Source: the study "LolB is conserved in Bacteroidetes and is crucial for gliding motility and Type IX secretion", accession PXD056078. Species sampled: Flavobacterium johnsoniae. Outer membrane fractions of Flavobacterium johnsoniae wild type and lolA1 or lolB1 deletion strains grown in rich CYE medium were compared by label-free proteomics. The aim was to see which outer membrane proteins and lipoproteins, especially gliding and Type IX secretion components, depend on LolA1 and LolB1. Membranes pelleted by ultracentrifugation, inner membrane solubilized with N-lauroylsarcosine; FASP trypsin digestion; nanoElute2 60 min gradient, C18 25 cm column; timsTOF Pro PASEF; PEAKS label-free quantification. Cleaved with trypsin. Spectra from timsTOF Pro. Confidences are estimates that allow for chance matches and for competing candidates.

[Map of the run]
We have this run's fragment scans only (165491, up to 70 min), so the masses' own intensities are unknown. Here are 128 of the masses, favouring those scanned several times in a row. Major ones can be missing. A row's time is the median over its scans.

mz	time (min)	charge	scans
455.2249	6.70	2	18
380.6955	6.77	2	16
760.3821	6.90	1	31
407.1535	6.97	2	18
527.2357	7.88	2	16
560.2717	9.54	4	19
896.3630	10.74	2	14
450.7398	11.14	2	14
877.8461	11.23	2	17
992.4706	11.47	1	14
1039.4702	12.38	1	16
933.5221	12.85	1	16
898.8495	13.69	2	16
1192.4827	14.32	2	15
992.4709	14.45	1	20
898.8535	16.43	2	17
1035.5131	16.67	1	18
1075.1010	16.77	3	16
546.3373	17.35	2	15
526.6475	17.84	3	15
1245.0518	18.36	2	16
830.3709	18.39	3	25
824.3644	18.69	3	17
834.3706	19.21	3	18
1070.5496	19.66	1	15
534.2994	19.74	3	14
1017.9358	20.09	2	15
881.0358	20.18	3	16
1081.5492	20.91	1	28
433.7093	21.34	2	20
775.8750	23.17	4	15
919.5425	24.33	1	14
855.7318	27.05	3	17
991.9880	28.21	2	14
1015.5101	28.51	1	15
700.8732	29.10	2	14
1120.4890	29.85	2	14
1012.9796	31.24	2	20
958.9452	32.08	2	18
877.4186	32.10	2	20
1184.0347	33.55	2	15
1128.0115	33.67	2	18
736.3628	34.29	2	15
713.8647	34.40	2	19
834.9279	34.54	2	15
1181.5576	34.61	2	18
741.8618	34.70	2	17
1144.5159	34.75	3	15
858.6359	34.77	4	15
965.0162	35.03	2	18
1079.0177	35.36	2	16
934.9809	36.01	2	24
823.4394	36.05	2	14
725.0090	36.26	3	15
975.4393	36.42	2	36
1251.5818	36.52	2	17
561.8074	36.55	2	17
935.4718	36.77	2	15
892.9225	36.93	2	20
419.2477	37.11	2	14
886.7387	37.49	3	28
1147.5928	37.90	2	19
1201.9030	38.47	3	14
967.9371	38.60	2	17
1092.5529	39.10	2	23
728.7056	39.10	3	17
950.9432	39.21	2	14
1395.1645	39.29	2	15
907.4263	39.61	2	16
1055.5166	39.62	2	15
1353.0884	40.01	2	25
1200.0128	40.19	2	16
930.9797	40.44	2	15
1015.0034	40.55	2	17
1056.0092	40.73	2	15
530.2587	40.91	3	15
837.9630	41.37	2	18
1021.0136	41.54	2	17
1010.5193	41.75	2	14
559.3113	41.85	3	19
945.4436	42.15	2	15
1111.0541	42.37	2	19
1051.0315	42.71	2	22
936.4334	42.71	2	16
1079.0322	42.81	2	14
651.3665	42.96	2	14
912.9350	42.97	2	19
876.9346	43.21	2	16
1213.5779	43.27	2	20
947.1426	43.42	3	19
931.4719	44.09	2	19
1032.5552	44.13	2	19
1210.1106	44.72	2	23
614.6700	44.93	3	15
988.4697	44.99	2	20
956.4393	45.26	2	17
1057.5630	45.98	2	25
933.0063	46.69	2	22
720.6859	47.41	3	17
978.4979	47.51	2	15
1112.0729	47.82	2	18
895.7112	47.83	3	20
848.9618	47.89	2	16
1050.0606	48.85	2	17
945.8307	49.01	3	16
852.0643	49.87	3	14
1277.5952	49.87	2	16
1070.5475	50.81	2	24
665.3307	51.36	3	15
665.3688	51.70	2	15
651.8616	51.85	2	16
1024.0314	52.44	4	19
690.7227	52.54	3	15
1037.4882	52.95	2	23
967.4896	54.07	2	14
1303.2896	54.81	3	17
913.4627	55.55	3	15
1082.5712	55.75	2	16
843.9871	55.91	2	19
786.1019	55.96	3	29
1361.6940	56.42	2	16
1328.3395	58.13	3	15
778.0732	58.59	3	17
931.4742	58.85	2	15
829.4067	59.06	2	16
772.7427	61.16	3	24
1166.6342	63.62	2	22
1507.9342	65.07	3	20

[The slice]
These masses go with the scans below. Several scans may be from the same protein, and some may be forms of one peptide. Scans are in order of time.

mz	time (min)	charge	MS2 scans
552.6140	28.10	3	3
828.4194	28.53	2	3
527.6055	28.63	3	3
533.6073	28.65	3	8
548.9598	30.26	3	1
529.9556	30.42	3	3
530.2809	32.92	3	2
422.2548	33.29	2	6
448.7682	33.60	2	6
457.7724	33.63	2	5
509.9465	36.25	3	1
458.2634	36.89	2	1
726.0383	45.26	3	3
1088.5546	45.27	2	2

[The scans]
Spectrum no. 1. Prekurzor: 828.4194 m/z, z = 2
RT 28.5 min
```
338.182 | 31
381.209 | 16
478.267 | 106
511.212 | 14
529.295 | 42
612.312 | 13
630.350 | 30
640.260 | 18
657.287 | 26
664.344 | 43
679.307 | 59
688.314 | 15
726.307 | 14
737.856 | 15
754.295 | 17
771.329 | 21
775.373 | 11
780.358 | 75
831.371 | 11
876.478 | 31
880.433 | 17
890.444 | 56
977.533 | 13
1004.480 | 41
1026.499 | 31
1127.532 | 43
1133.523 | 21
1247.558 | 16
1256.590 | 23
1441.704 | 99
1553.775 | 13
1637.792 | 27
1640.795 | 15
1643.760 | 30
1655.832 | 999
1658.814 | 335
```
Best hit: TIK(+57.02)ETFVTPEDYR [75%]
Peak assignments: 1655.832 precursor, 1441.704 y11, 780.358 y6, 679.307 y5, 1127.532 y9, 529.295 b4, 338.182 y2, 1026.499 y8, 876.478 b7, 630.350 b5, 1256.590 y10, 977.533 b8

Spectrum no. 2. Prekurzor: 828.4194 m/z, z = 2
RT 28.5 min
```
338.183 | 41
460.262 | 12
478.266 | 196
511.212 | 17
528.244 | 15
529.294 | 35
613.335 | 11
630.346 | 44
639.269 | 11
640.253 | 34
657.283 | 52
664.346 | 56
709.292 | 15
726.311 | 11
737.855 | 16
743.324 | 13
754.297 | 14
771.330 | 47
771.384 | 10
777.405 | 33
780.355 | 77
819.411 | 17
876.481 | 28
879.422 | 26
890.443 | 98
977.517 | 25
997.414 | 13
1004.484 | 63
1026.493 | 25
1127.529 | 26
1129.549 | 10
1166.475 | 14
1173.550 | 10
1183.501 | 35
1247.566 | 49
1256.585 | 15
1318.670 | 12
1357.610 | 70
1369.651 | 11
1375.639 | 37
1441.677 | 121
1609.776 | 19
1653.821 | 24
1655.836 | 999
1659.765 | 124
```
Best hit: TIK(+57.02)ETFVTPEDYR [75%]
Peak assignments: 1655.836 precursor, 1441.677 y11, 780.355 y6, 630.346 b5, 338.183 y2, 529.294 b4, 777.405 b6, 876.481 b7, 1127.529 y9, 879.422 y7, 1026.493 y8, 977.517 b8, 819.411 precursor-H2O^2, 1256.585 y10, 1318.670 b11

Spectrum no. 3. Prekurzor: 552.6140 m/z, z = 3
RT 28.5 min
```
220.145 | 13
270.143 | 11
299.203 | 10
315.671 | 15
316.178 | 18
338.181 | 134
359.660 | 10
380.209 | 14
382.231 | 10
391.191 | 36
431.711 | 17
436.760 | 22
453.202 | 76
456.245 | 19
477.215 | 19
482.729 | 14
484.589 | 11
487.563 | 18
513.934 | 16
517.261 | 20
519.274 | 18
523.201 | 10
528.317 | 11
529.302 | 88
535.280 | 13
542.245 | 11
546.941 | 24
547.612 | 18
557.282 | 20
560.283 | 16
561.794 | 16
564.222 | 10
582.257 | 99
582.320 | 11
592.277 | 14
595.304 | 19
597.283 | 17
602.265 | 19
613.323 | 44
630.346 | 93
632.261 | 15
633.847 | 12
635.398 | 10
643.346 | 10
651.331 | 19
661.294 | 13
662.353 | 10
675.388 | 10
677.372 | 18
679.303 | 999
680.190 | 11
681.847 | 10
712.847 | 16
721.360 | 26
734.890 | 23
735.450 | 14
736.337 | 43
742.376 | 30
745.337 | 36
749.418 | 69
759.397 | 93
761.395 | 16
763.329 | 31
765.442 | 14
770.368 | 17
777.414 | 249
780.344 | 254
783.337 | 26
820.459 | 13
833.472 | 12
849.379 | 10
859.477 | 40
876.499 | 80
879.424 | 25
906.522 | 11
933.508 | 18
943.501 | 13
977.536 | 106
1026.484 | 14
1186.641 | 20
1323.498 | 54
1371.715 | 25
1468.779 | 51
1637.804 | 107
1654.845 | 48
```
Best hit: TIK(+57.02)ETFVTPEDYR [60%] or (+57.02)-TIKETFVTPEDYR [10%] or TIKE(+57.02)TFVTPEDYR [5%]
Peak assignments, assuming the first: 679.303 y5, 780.344 y6, 777.414 b6, 338.181 y2, 977.536 b8, 582.257 y4, 759.397 b6-H2O, 630.346 b5, 529.302 b4, 876.499 b7, 453.202 y3, 749.418 a6, 613.323 b5-NH3, 763.329 y6-NH3, 721.360 y11^2, 879.424 y7, 546.941 precursor-NH3^3, 712.847 y11-NH3^2, 315.671 b5^2, 1026.484 y8, 380.209 b6-H2O^2, 661.294 y5-H2O

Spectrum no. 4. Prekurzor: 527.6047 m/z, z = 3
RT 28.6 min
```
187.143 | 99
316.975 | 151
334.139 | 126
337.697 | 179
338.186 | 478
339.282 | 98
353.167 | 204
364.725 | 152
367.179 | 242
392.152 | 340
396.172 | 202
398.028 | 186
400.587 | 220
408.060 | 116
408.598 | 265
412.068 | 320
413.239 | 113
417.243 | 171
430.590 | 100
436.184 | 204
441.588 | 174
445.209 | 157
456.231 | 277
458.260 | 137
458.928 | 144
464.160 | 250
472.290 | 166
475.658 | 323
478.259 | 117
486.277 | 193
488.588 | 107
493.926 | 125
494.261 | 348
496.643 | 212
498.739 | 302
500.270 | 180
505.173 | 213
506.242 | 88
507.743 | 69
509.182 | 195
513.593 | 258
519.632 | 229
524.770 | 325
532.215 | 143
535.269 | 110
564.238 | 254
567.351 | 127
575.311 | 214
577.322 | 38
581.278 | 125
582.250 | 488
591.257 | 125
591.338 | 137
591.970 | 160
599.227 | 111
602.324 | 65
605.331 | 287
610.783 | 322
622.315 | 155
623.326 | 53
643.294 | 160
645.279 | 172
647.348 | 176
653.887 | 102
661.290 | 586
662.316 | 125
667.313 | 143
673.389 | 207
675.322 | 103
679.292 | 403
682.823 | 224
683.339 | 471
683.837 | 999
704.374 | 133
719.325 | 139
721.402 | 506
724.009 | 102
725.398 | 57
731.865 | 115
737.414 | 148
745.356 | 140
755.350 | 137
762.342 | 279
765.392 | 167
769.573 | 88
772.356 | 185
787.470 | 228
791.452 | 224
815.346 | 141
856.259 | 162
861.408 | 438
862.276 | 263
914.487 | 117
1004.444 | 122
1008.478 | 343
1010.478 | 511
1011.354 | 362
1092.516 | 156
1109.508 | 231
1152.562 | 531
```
Best hit: TIKETFVT(-18.01)PEDYR [70%] or TIKETFVTPE(-18.01)DYR [10%] or TIKETFVTPED(-18.01)YR [5%]
Peak assignments, assuming the first: 683.837 y11^2, 661.290 y5-H2O, 582.250 y4, 338.186 y2, 861.408 y7, 679.292 y5, 1008.478 y8, 610.783 y10-H2O^2, 762.342 y6, 564.238 y4-H2O, 1109.508 y9, 436.184 y3-NH3, 500.270 b9^2, 1092.516 y9-NH3, 622.315 b11^2, 731.865 y12-NH3^2, 675.322 y11-NH3^2, 187.143 a2

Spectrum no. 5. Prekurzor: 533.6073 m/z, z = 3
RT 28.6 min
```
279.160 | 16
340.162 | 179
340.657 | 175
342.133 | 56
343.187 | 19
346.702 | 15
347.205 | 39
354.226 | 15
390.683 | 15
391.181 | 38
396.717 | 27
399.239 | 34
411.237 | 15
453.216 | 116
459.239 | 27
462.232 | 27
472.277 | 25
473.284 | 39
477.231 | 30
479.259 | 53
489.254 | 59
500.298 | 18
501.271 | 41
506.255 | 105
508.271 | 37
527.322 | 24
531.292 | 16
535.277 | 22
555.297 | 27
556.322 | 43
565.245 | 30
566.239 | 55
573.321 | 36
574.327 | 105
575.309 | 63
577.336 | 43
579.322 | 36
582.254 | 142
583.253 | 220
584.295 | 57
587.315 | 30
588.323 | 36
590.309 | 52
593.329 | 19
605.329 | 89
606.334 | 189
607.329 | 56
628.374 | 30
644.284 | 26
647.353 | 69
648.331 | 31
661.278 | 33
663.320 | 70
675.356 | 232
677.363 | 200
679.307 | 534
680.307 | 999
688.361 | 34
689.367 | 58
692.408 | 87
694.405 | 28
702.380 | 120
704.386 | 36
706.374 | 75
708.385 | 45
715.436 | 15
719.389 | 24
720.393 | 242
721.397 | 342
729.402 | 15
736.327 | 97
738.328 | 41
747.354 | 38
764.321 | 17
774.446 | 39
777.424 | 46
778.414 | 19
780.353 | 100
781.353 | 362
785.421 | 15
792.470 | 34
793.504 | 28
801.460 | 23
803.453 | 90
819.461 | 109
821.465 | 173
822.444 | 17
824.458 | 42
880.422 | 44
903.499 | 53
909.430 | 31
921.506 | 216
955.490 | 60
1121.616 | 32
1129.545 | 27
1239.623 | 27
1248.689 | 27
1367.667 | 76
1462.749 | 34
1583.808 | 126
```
Best hit: TIKETFVTPEDYR [99%]
Peak assignments: 679.307 y5, 720.393 b6, 340.162 y5^2, 582.254 y4, 702.380 b6-H2O, 453.216 y3, 819.461 b7, 780.353 y6, 1367.667 y11-NH3, 342.133 int. PED, 573.321 b5, 462.232 y11^3, 472.277 b4, 801.460 b7-H2O, 390.683 y6^2

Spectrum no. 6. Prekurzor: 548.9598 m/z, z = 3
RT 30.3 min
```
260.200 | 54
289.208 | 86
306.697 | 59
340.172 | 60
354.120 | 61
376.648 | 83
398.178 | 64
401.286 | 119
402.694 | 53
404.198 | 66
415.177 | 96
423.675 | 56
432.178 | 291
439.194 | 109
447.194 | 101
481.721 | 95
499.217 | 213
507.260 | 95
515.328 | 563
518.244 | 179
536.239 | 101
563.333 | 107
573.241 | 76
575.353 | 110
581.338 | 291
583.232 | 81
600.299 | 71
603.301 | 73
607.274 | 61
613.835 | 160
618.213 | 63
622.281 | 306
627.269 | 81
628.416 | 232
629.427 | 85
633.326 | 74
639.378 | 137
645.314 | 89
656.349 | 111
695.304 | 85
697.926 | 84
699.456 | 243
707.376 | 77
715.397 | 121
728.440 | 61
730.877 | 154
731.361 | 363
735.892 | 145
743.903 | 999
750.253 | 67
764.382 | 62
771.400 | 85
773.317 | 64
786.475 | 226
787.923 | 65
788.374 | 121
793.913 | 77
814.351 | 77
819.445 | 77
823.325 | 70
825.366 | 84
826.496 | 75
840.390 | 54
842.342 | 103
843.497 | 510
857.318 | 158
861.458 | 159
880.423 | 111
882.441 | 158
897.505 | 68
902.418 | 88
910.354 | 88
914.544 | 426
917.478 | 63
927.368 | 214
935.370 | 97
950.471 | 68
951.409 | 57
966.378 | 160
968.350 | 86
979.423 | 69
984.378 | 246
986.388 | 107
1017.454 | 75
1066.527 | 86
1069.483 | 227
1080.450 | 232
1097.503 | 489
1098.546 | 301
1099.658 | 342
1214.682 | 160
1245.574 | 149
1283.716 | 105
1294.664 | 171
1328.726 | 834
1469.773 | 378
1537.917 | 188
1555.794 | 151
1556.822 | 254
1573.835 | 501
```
Best hit: ASGTNDK(+57.02)AGSALNLLR [90%]
Peak assignments: 743.903 y14^2, 1328.726 y12, 515.328 y4, 843.497 y8, 1573.835 y15, 914.544 y9, 1469.773 y14-NH3, 1099.658 y10, 1556.822 y15-NH3, 699.456 y6, 628.416 y5, 786.475 y7, 1214.682 y11, 1555.794 y15-H2O, 735.892 b15^2, 715.397 y13^2, 401.286 y3, 656.349 y12-NH3^2, 1017.454 b11, 897.505 y9-NH3

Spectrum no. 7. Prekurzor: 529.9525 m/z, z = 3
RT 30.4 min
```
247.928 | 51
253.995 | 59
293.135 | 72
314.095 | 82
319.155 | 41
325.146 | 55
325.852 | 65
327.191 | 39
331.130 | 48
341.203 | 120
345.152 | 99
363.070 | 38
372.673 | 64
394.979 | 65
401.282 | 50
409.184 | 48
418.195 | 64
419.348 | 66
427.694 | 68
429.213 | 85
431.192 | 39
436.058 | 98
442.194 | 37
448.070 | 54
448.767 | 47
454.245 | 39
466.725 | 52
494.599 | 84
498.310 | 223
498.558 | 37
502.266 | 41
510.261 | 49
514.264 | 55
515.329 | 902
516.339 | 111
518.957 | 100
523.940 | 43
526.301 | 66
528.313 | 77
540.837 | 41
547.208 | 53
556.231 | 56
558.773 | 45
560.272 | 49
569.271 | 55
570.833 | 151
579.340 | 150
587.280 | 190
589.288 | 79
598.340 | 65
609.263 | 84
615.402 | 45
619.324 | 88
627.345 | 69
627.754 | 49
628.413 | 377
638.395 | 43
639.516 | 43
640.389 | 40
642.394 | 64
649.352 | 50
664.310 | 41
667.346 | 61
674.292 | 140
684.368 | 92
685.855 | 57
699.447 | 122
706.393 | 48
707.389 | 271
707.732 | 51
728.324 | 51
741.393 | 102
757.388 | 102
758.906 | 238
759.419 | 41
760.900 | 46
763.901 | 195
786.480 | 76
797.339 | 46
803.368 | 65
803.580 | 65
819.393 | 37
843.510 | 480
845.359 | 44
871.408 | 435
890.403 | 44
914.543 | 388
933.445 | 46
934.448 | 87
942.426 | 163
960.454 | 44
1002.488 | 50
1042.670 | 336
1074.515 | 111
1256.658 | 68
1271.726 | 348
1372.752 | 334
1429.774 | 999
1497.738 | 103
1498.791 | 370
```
Against scan 6, this peptide measures about 57.02 Da lighter. The peaks in common include that scan's y3, y4, y5, y6, y7, y8 and y9. Shifted by that mass: that scan's b11 to 960.454, y12 to 1271.726.
Best hit: ASGTNDKAGSALNLLR [99%]
Peak assignments: 1429.774 y14, 515.329 y4, 843.510 y8, 914.543 y9, 628.413 y5, 1498.791 y15-H2O, 1271.726 y12, 1372.752 y13, 758.906 y15^2, 498.310 y4-NH3, 942.426 b11-H2O, 570.833 y11-NH3^2, 579.340 y11^2, 699.447 y6, 786.480 y7, 627.345 y12-H2O^2, 728.324 b8-NH3, 401.282 y3, 706.393 y14-H2O^2, 448.767 y9-H2O^2, 960.454 b11, 523.940 precursor-H2O^3, 431.192 b5

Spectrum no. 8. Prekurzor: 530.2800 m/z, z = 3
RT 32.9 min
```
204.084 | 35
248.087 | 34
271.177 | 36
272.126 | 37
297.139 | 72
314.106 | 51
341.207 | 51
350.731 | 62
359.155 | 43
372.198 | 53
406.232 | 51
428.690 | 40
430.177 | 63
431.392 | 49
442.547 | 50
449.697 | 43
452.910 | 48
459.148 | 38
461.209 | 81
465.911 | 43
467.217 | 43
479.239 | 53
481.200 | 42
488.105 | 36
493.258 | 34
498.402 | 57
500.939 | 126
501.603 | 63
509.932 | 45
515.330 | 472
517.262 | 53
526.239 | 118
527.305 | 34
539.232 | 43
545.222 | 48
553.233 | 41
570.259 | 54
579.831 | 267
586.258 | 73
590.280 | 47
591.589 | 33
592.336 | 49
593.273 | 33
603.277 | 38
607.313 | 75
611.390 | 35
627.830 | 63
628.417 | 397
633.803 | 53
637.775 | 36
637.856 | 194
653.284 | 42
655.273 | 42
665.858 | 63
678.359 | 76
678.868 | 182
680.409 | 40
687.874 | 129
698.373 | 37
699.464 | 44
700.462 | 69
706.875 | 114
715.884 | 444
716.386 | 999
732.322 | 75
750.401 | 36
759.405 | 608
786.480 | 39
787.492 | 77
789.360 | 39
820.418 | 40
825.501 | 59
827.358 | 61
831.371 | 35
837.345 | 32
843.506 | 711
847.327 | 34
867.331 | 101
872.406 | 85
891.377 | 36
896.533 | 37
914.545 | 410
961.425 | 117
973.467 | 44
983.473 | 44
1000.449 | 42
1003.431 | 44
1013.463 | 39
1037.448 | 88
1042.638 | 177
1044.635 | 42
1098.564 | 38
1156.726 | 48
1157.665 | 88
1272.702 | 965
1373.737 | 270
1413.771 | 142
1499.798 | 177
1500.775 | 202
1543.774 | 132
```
Relative to scan 7, this peptide measures about 0.98 Da heavier. Recurring here: scan 7's y4, y5, y7, y8 and y9. Shifted by that mass, divided by the ion's charge: scan 7's b11 to 961.425, y12 to 1272.702, y13 to 1373.737, y15^2 to 759.405.
Best hit: ASGTN(+0.98)DKAGSALNLLR [90%]
Peak assignments: 1272.702 y12, 843.506 y8, 759.405 y15^2, 515.330 y4, 715.884 y14^2, 914.545 y9, 628.417 y5, 1373.737 y13, 1500.775 y15-NH3, 678.868 y13-NH3^2, 1042.638 y10, 1499.798 y15-H2O, 961.425 b11, 706.875 y14-H2O^2, 1157.665 y11, 586.258 b13-NH3^2, 825.501 y8-H2O, 359.155 int. N(+0.98)DK, 786.480 y7, 896.533 y9-H2O, 750.401 y15-H2O^2, 271.177 y2-NH3, 611.390 y5-NH3

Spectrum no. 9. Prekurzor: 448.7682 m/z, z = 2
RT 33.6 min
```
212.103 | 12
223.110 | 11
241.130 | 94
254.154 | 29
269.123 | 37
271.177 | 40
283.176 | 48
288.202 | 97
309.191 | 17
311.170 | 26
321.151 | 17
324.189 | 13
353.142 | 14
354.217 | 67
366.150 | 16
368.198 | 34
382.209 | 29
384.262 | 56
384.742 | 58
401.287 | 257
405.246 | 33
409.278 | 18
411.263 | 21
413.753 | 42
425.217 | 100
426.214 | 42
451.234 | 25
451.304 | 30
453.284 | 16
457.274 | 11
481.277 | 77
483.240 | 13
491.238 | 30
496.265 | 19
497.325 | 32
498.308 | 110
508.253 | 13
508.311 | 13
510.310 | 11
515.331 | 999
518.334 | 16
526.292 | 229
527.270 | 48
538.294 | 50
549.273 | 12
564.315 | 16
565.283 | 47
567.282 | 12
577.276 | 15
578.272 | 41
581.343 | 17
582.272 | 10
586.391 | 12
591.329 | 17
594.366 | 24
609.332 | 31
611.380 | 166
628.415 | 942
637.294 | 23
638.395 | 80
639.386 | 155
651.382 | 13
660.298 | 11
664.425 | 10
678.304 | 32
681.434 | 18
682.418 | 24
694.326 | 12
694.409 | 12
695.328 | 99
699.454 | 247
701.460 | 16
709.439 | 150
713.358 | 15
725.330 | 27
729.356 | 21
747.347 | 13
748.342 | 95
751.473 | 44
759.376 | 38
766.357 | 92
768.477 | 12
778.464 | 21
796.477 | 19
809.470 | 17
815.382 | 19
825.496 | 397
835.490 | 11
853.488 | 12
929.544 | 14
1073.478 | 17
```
Against scan 7, the neutral mass is about 691.31 Da lighter. The peaks in common include scan 7's y3, y4, y5 and y6.
Best hit: AGS(-18.01)ALNLLR [90%]
Peak assignments: 515.331 y4, 628.415 y5, 825.496 y8, 401.287 y3, 699.454 y6, 611.380 y5-NH3, 498.308 y4-NH3, 288.202 y2, 241.130 a4, 354.217 a5, 384.742 y7^2, 384.262 y3-NH3, 271.177 y2-NH3, 269.123 b4, 609.332 b7, 382.209 b5, 311.170 int. GS(-18.01)AL, 682.418 y6-NH3, 591.329 b7-H2O, 581.343 a7, 768.477 y7

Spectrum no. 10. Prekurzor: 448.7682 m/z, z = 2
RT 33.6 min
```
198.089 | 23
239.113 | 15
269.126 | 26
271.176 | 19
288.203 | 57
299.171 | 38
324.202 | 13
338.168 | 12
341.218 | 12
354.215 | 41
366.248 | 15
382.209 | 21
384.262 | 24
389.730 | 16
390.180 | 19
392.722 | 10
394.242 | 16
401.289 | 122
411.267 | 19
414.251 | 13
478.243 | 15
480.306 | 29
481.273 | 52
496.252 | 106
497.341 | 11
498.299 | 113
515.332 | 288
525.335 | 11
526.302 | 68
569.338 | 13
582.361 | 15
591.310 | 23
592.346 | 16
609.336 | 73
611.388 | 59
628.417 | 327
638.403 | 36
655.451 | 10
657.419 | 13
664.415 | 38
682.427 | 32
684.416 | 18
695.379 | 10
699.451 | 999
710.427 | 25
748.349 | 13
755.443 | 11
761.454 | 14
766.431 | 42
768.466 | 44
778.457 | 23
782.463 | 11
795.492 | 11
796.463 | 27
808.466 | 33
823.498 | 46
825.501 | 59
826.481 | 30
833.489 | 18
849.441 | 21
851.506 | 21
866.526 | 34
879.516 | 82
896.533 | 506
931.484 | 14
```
The same precursor as scan 9 and at about the same time. Shared peaks include that scan's b7, y2, y3, y4, y5, y6, y7 and y8.
Best hit: AGS(-18.01)ALNLLR [90%]
Peak assignments: 699.451 y6, 896.533 precursor, 628.417 y5, 515.332 y4, 401.289 y3, 498.299 y4-NH3, 496.252 b6, 609.336 b7, 825.501 y8, 611.388 y5-NH3, 288.203 y2, 768.466 y7, 354.215 a5, 299.171 int. ALN, 808.466 y8-NH3, 682.427 y6-NH3, 269.126 b4, 384.262 y3-NH3, 198.089 b3, 382.209 b5, 271.176 y2-NH3, 478.243 b6-H2O, 341.218 int. LNL

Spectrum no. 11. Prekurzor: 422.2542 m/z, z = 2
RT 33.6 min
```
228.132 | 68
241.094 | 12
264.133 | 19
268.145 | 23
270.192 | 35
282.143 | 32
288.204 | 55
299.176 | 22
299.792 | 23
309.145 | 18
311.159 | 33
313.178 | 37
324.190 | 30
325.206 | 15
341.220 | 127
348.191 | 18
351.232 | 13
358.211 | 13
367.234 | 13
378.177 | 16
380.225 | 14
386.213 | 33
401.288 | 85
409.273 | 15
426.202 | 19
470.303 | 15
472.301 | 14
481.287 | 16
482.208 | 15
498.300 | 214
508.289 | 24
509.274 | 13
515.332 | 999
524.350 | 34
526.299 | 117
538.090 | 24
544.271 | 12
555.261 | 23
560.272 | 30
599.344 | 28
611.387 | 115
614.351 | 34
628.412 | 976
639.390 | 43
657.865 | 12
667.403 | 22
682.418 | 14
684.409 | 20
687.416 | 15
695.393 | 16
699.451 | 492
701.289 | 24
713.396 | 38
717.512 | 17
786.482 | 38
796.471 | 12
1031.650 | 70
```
Compared with scan 7, the neutral mass is about 744.34 Da lighter. Recurring here: that scan's y3, y4, y5, y6 and y7.
Best hit: GSALNLLR [99%]
Peak assignments: 515.332 y4, 628.412 y5, 699.451 y6, 498.300 y4-NH3, 341.220 int. LNL, 611.387 y5-NH3, 401.288 y3, 288.204 y2, 786.482 y7, 270.192 y2-H2O, 426.202 b5-NH3, 682.418 y6-NH3

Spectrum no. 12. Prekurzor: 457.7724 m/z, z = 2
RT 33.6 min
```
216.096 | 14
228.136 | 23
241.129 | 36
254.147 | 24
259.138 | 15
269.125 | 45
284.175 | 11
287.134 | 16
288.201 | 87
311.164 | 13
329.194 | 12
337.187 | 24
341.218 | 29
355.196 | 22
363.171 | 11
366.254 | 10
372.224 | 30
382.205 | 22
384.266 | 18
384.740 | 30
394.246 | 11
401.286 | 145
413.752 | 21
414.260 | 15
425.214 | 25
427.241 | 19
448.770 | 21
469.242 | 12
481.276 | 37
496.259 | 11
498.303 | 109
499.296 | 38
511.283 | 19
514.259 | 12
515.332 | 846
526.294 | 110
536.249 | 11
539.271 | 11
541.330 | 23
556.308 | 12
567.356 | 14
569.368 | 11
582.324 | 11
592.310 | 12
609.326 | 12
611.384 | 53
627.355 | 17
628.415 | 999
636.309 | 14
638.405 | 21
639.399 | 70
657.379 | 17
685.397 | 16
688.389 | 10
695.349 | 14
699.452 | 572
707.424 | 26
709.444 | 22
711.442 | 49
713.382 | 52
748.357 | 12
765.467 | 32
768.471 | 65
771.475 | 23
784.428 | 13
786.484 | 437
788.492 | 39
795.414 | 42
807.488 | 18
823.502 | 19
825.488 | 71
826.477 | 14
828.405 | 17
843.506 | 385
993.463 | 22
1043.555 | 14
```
Compared with scan 9, the neutral mass is about 18.01 Da heavier. The peaks in common include that scan's y2, y3, y4, y5 and y6. Moved by the same mass: that scan's b4 to 287.134, b7 to 627.355, y7 to 786.484, y8 to 843.506.
Best hit: AGSALNLLR [99%]
Peak assignments: 628.415 y5, 515.332 y4, 699.452 y6, 786.484 y7, 843.506 y8, 401.286 y3, 498.303 y4-NH3, 288.201 y2, 825.488 y8-H2O, 768.471 y7-H2O, 611.384 y5-NH3, 269.125 b4-H2O, 384.740 y7-H2O^2, 341.218 int. LNL, 228.136 int. LN, 382.205 b5-H2O, 448.770 precursor-H2O^2, 384.266 y3-NH3, 627.355 b7, 287.134 b4, 259.138 a4, 826.477 y8-NH3, 216.096 b3, 514.259 b6, 609.326 b7-H2O, 496.259 b6-H2O

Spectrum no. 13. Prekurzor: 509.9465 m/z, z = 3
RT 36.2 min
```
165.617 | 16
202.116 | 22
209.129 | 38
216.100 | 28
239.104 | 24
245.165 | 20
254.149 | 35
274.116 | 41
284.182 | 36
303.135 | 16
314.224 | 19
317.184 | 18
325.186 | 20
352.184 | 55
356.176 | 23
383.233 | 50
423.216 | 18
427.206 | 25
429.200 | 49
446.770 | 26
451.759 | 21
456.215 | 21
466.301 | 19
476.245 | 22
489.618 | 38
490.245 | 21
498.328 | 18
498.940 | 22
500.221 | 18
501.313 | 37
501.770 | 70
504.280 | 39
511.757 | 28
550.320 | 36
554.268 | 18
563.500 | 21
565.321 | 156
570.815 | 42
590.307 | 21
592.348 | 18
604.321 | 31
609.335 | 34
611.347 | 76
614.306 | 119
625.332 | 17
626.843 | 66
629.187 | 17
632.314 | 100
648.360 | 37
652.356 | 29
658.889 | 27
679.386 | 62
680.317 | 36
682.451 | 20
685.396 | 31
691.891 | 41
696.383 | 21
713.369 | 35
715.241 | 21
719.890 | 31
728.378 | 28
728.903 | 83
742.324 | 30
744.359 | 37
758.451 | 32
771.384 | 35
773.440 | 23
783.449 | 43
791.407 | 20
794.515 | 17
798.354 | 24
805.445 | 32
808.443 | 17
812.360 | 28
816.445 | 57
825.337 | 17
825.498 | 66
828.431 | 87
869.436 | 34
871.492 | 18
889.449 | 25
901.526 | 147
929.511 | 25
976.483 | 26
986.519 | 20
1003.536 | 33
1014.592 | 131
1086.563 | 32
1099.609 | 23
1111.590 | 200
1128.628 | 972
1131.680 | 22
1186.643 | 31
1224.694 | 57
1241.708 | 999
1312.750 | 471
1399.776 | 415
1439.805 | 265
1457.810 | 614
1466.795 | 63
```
Best hit: AGSALNLLRW(+15.99)ASPR [35%]
Peak assignments: 1241.708 y10, 1128.628 y9, 1312.750 y11, 1399.776 y12, 1111.590 y9-NH3, 1014.592 y8, 614.306 y5-H2O, 632.314 y5, 728.903 y13^2, 1224.694 y10-NH3, 274.116 int. W(+15.99)A, 504.280 precursor-NH3^3, 648.360 y11-NH3^2, 771.384 y6-NH3, 609.335 b7-H2O, 719.890 y13-H2O^2, 216.100 b3

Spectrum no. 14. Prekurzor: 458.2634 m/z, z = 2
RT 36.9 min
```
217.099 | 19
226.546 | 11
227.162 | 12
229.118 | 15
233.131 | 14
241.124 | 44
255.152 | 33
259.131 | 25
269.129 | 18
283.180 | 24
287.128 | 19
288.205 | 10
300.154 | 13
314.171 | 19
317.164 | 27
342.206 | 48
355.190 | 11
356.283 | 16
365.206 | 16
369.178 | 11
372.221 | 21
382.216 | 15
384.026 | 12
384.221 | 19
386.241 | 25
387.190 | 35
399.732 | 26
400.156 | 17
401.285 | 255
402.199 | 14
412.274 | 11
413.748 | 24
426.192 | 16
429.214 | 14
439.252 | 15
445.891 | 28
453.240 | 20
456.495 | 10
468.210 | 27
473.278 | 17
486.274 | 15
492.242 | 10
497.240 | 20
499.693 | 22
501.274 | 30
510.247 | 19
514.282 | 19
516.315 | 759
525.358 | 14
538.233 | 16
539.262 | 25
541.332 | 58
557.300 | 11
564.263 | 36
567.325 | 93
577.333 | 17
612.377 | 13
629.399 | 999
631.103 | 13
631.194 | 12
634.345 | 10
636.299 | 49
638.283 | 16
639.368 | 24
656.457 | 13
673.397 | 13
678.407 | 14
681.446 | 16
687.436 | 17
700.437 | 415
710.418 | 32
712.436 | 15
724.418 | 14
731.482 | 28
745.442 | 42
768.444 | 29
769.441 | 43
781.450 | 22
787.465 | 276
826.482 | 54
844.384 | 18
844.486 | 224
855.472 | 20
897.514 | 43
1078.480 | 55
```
Against scan 12, the neutral mass is about 0.98 Da heavier. The peaks in common include scan 12's y2 and y3. Moved by the same mass: scan 12's y4 to 516.315, y5 to 629.399, y6 to 700.437, y7 to 787.465, y8 to 844.486.
Best hit: AGSALN(+0.98)LLR [99%]
Peak assignments: 629.399 y5, 516.315 y4, 700.437 y6, 787.465 y7, 401.285 y3, 844.486 y8, 826.482 y8-H2O, 342.206 y6-NH3^2, 387.190 int. SALN(+0.98), 413.748 y8-H2O^2, 497.240 b6-H2O, 269.129 b4-H2O, 229.118 int. LN(+0.98), 382.216 b5-H2O, 612.377 y5-NH3, 300.154 int. ALN(+0.98), 288.205 y2

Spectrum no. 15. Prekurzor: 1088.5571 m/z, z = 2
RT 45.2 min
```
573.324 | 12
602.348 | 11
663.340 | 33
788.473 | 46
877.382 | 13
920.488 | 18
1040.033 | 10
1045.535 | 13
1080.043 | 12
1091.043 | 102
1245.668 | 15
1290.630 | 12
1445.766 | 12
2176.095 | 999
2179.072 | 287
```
Best hit: TIKETFVTPEDYRYPFLG [60%]
Peak assignments: 2176.095 precursor, 573.324 b5, 1080.043 precursor-NH3^2

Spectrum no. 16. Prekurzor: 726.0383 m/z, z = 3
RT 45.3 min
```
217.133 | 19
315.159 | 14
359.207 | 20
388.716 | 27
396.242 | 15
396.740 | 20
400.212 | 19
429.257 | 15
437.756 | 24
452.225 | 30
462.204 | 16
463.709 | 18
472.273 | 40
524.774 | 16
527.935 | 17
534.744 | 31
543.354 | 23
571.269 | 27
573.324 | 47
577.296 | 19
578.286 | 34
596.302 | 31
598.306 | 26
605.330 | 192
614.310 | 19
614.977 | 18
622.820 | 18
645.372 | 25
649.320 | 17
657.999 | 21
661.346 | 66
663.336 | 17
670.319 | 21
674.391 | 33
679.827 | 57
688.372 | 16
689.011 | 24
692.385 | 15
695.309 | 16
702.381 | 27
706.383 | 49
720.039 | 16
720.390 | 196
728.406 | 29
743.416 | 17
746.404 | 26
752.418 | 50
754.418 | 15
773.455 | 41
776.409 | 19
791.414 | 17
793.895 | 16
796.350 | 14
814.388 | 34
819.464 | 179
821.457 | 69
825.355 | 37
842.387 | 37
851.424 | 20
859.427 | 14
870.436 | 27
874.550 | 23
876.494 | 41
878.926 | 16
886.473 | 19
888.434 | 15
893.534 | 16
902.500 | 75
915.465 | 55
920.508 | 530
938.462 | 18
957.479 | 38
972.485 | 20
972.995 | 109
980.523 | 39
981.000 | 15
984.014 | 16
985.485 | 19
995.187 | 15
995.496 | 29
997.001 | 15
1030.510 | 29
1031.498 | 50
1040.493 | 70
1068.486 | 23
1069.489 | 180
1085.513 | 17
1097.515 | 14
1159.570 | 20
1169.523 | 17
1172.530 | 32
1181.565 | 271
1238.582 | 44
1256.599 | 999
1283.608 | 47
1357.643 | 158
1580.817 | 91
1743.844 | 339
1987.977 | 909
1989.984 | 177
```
Compared with scan 5, the neutral mass is about 577.29 Da heavier. The peaks in common include scan 5's b4, b5, b6 and b7. Shifted by that mass: that scan's y3 to 1030.510 (y8 here), y5 to 1256.599 (y10 here), y6 to 1357.643 (y11 here).
Best hit: TIKETFVTPEDYRYPFLG [99%]
Peak assignments: 1256.599 y10, 1987.977 b16, 920.508 b8, 1743.844 b14, 720.390 b6, 819.464 b7, 1357.643 y11, 1580.817 b13, 902.500 b8-H2O, 915.465 y7, 752.418 y6, 573.324 b5, 1238.582 y10-H2O, 472.273 b4, 596.302 y5, 1030.510 y8, 571.269 y9-H2O^2, 702.381 b6-H2O, 670.319 y11-H2O^2, 972.485 y16-H2O^2, 985.485 b16-H2O^2, 720.039 precursor-H2O^3, 793.895 y13-NH3^2

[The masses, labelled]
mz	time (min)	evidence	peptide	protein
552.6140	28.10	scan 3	TIK(+57.02)ETFVTPEDYR (uncertain)	L-glutamate gamma-semialdehyde dehydrogenase (A0A1M5FX64), if the peptide is right
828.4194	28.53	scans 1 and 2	TIK(+57.02)ETFVTPEDYR (uncertain)	L-glutamate gamma-semialdehyde dehydrogenase (A0A1M5FX64), if the peptide is right
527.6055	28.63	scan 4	TIKETFVT(-18.01)PEDYR (site uncertain)	L-glutamate gamma-semialdehyde dehydrogenase (A0A1M5FX64)
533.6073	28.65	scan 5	TIKETFVTPEDYR	L-glutamate gamma-semialdehyde dehydrogenase (A0A1M5FX64)
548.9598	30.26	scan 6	ASGTNDK(+57.02)AGSALNLLR	L-glutamate gamma-semialdehyde dehydrogenase (A0A1M5FX64)
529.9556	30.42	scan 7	ASGTNDKAGSALNLLR	L-glutamate gamma-semialdehyde dehydrogenase (A0A1M5FX64)
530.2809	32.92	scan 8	ASGTN(+0.98)DKAGSALNLLR	L-glutamate gamma-semialdehyde dehydrogenase (A0A1M5FX64)
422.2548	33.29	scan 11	GSALNLLR	L-glutamate gamma-semialdehyde dehydrogenase (A0A1M5FX64)
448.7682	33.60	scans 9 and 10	AGS(-18.01)ALNLLR	L-glutamate gamma-semialdehyde dehydrogenase (A0A1M5FX64)
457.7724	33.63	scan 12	AGSALNLLR	L-glutamate gamma-semialdehyde dehydrogenase (A0A1M5FX64)
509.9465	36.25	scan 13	AGSALNLLRW(+15.99)ASPR (only a guess)	L-glutamate gamma-semialdehyde dehydrogenase (A0A1M5FX64), if the peptide is right
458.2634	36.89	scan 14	AGSALN(+0.98)LLR	L-glutamate gamma-semialdehyde dehydrogenase (A0A1M5FX64)
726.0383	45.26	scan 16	TIKETFVTPEDYRYPFLG	L-glutamate gamma-semialdehyde dehydrogenase (A0A1M5FX64)
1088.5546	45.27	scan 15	TIKETFVTPEDYRYPFLG (uncertain)	L-glutamate gamma-semialdehyde dehydrogenase (A0A1M5FX64), if the peptide is right

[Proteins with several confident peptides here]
- Scans 4, 5, 6, 7, 8, 9, 10, 11, 12, 14 and 16: 5 peptides of L-glutamate gamma-semialdehyde dehydrogenase (SAMN05444388_101152, A0A1M5FX64). These scans cover residues 503-518 and 524-541 of its 541 residues. Scans 1, 2, 3, 13 and 15 may belong here too.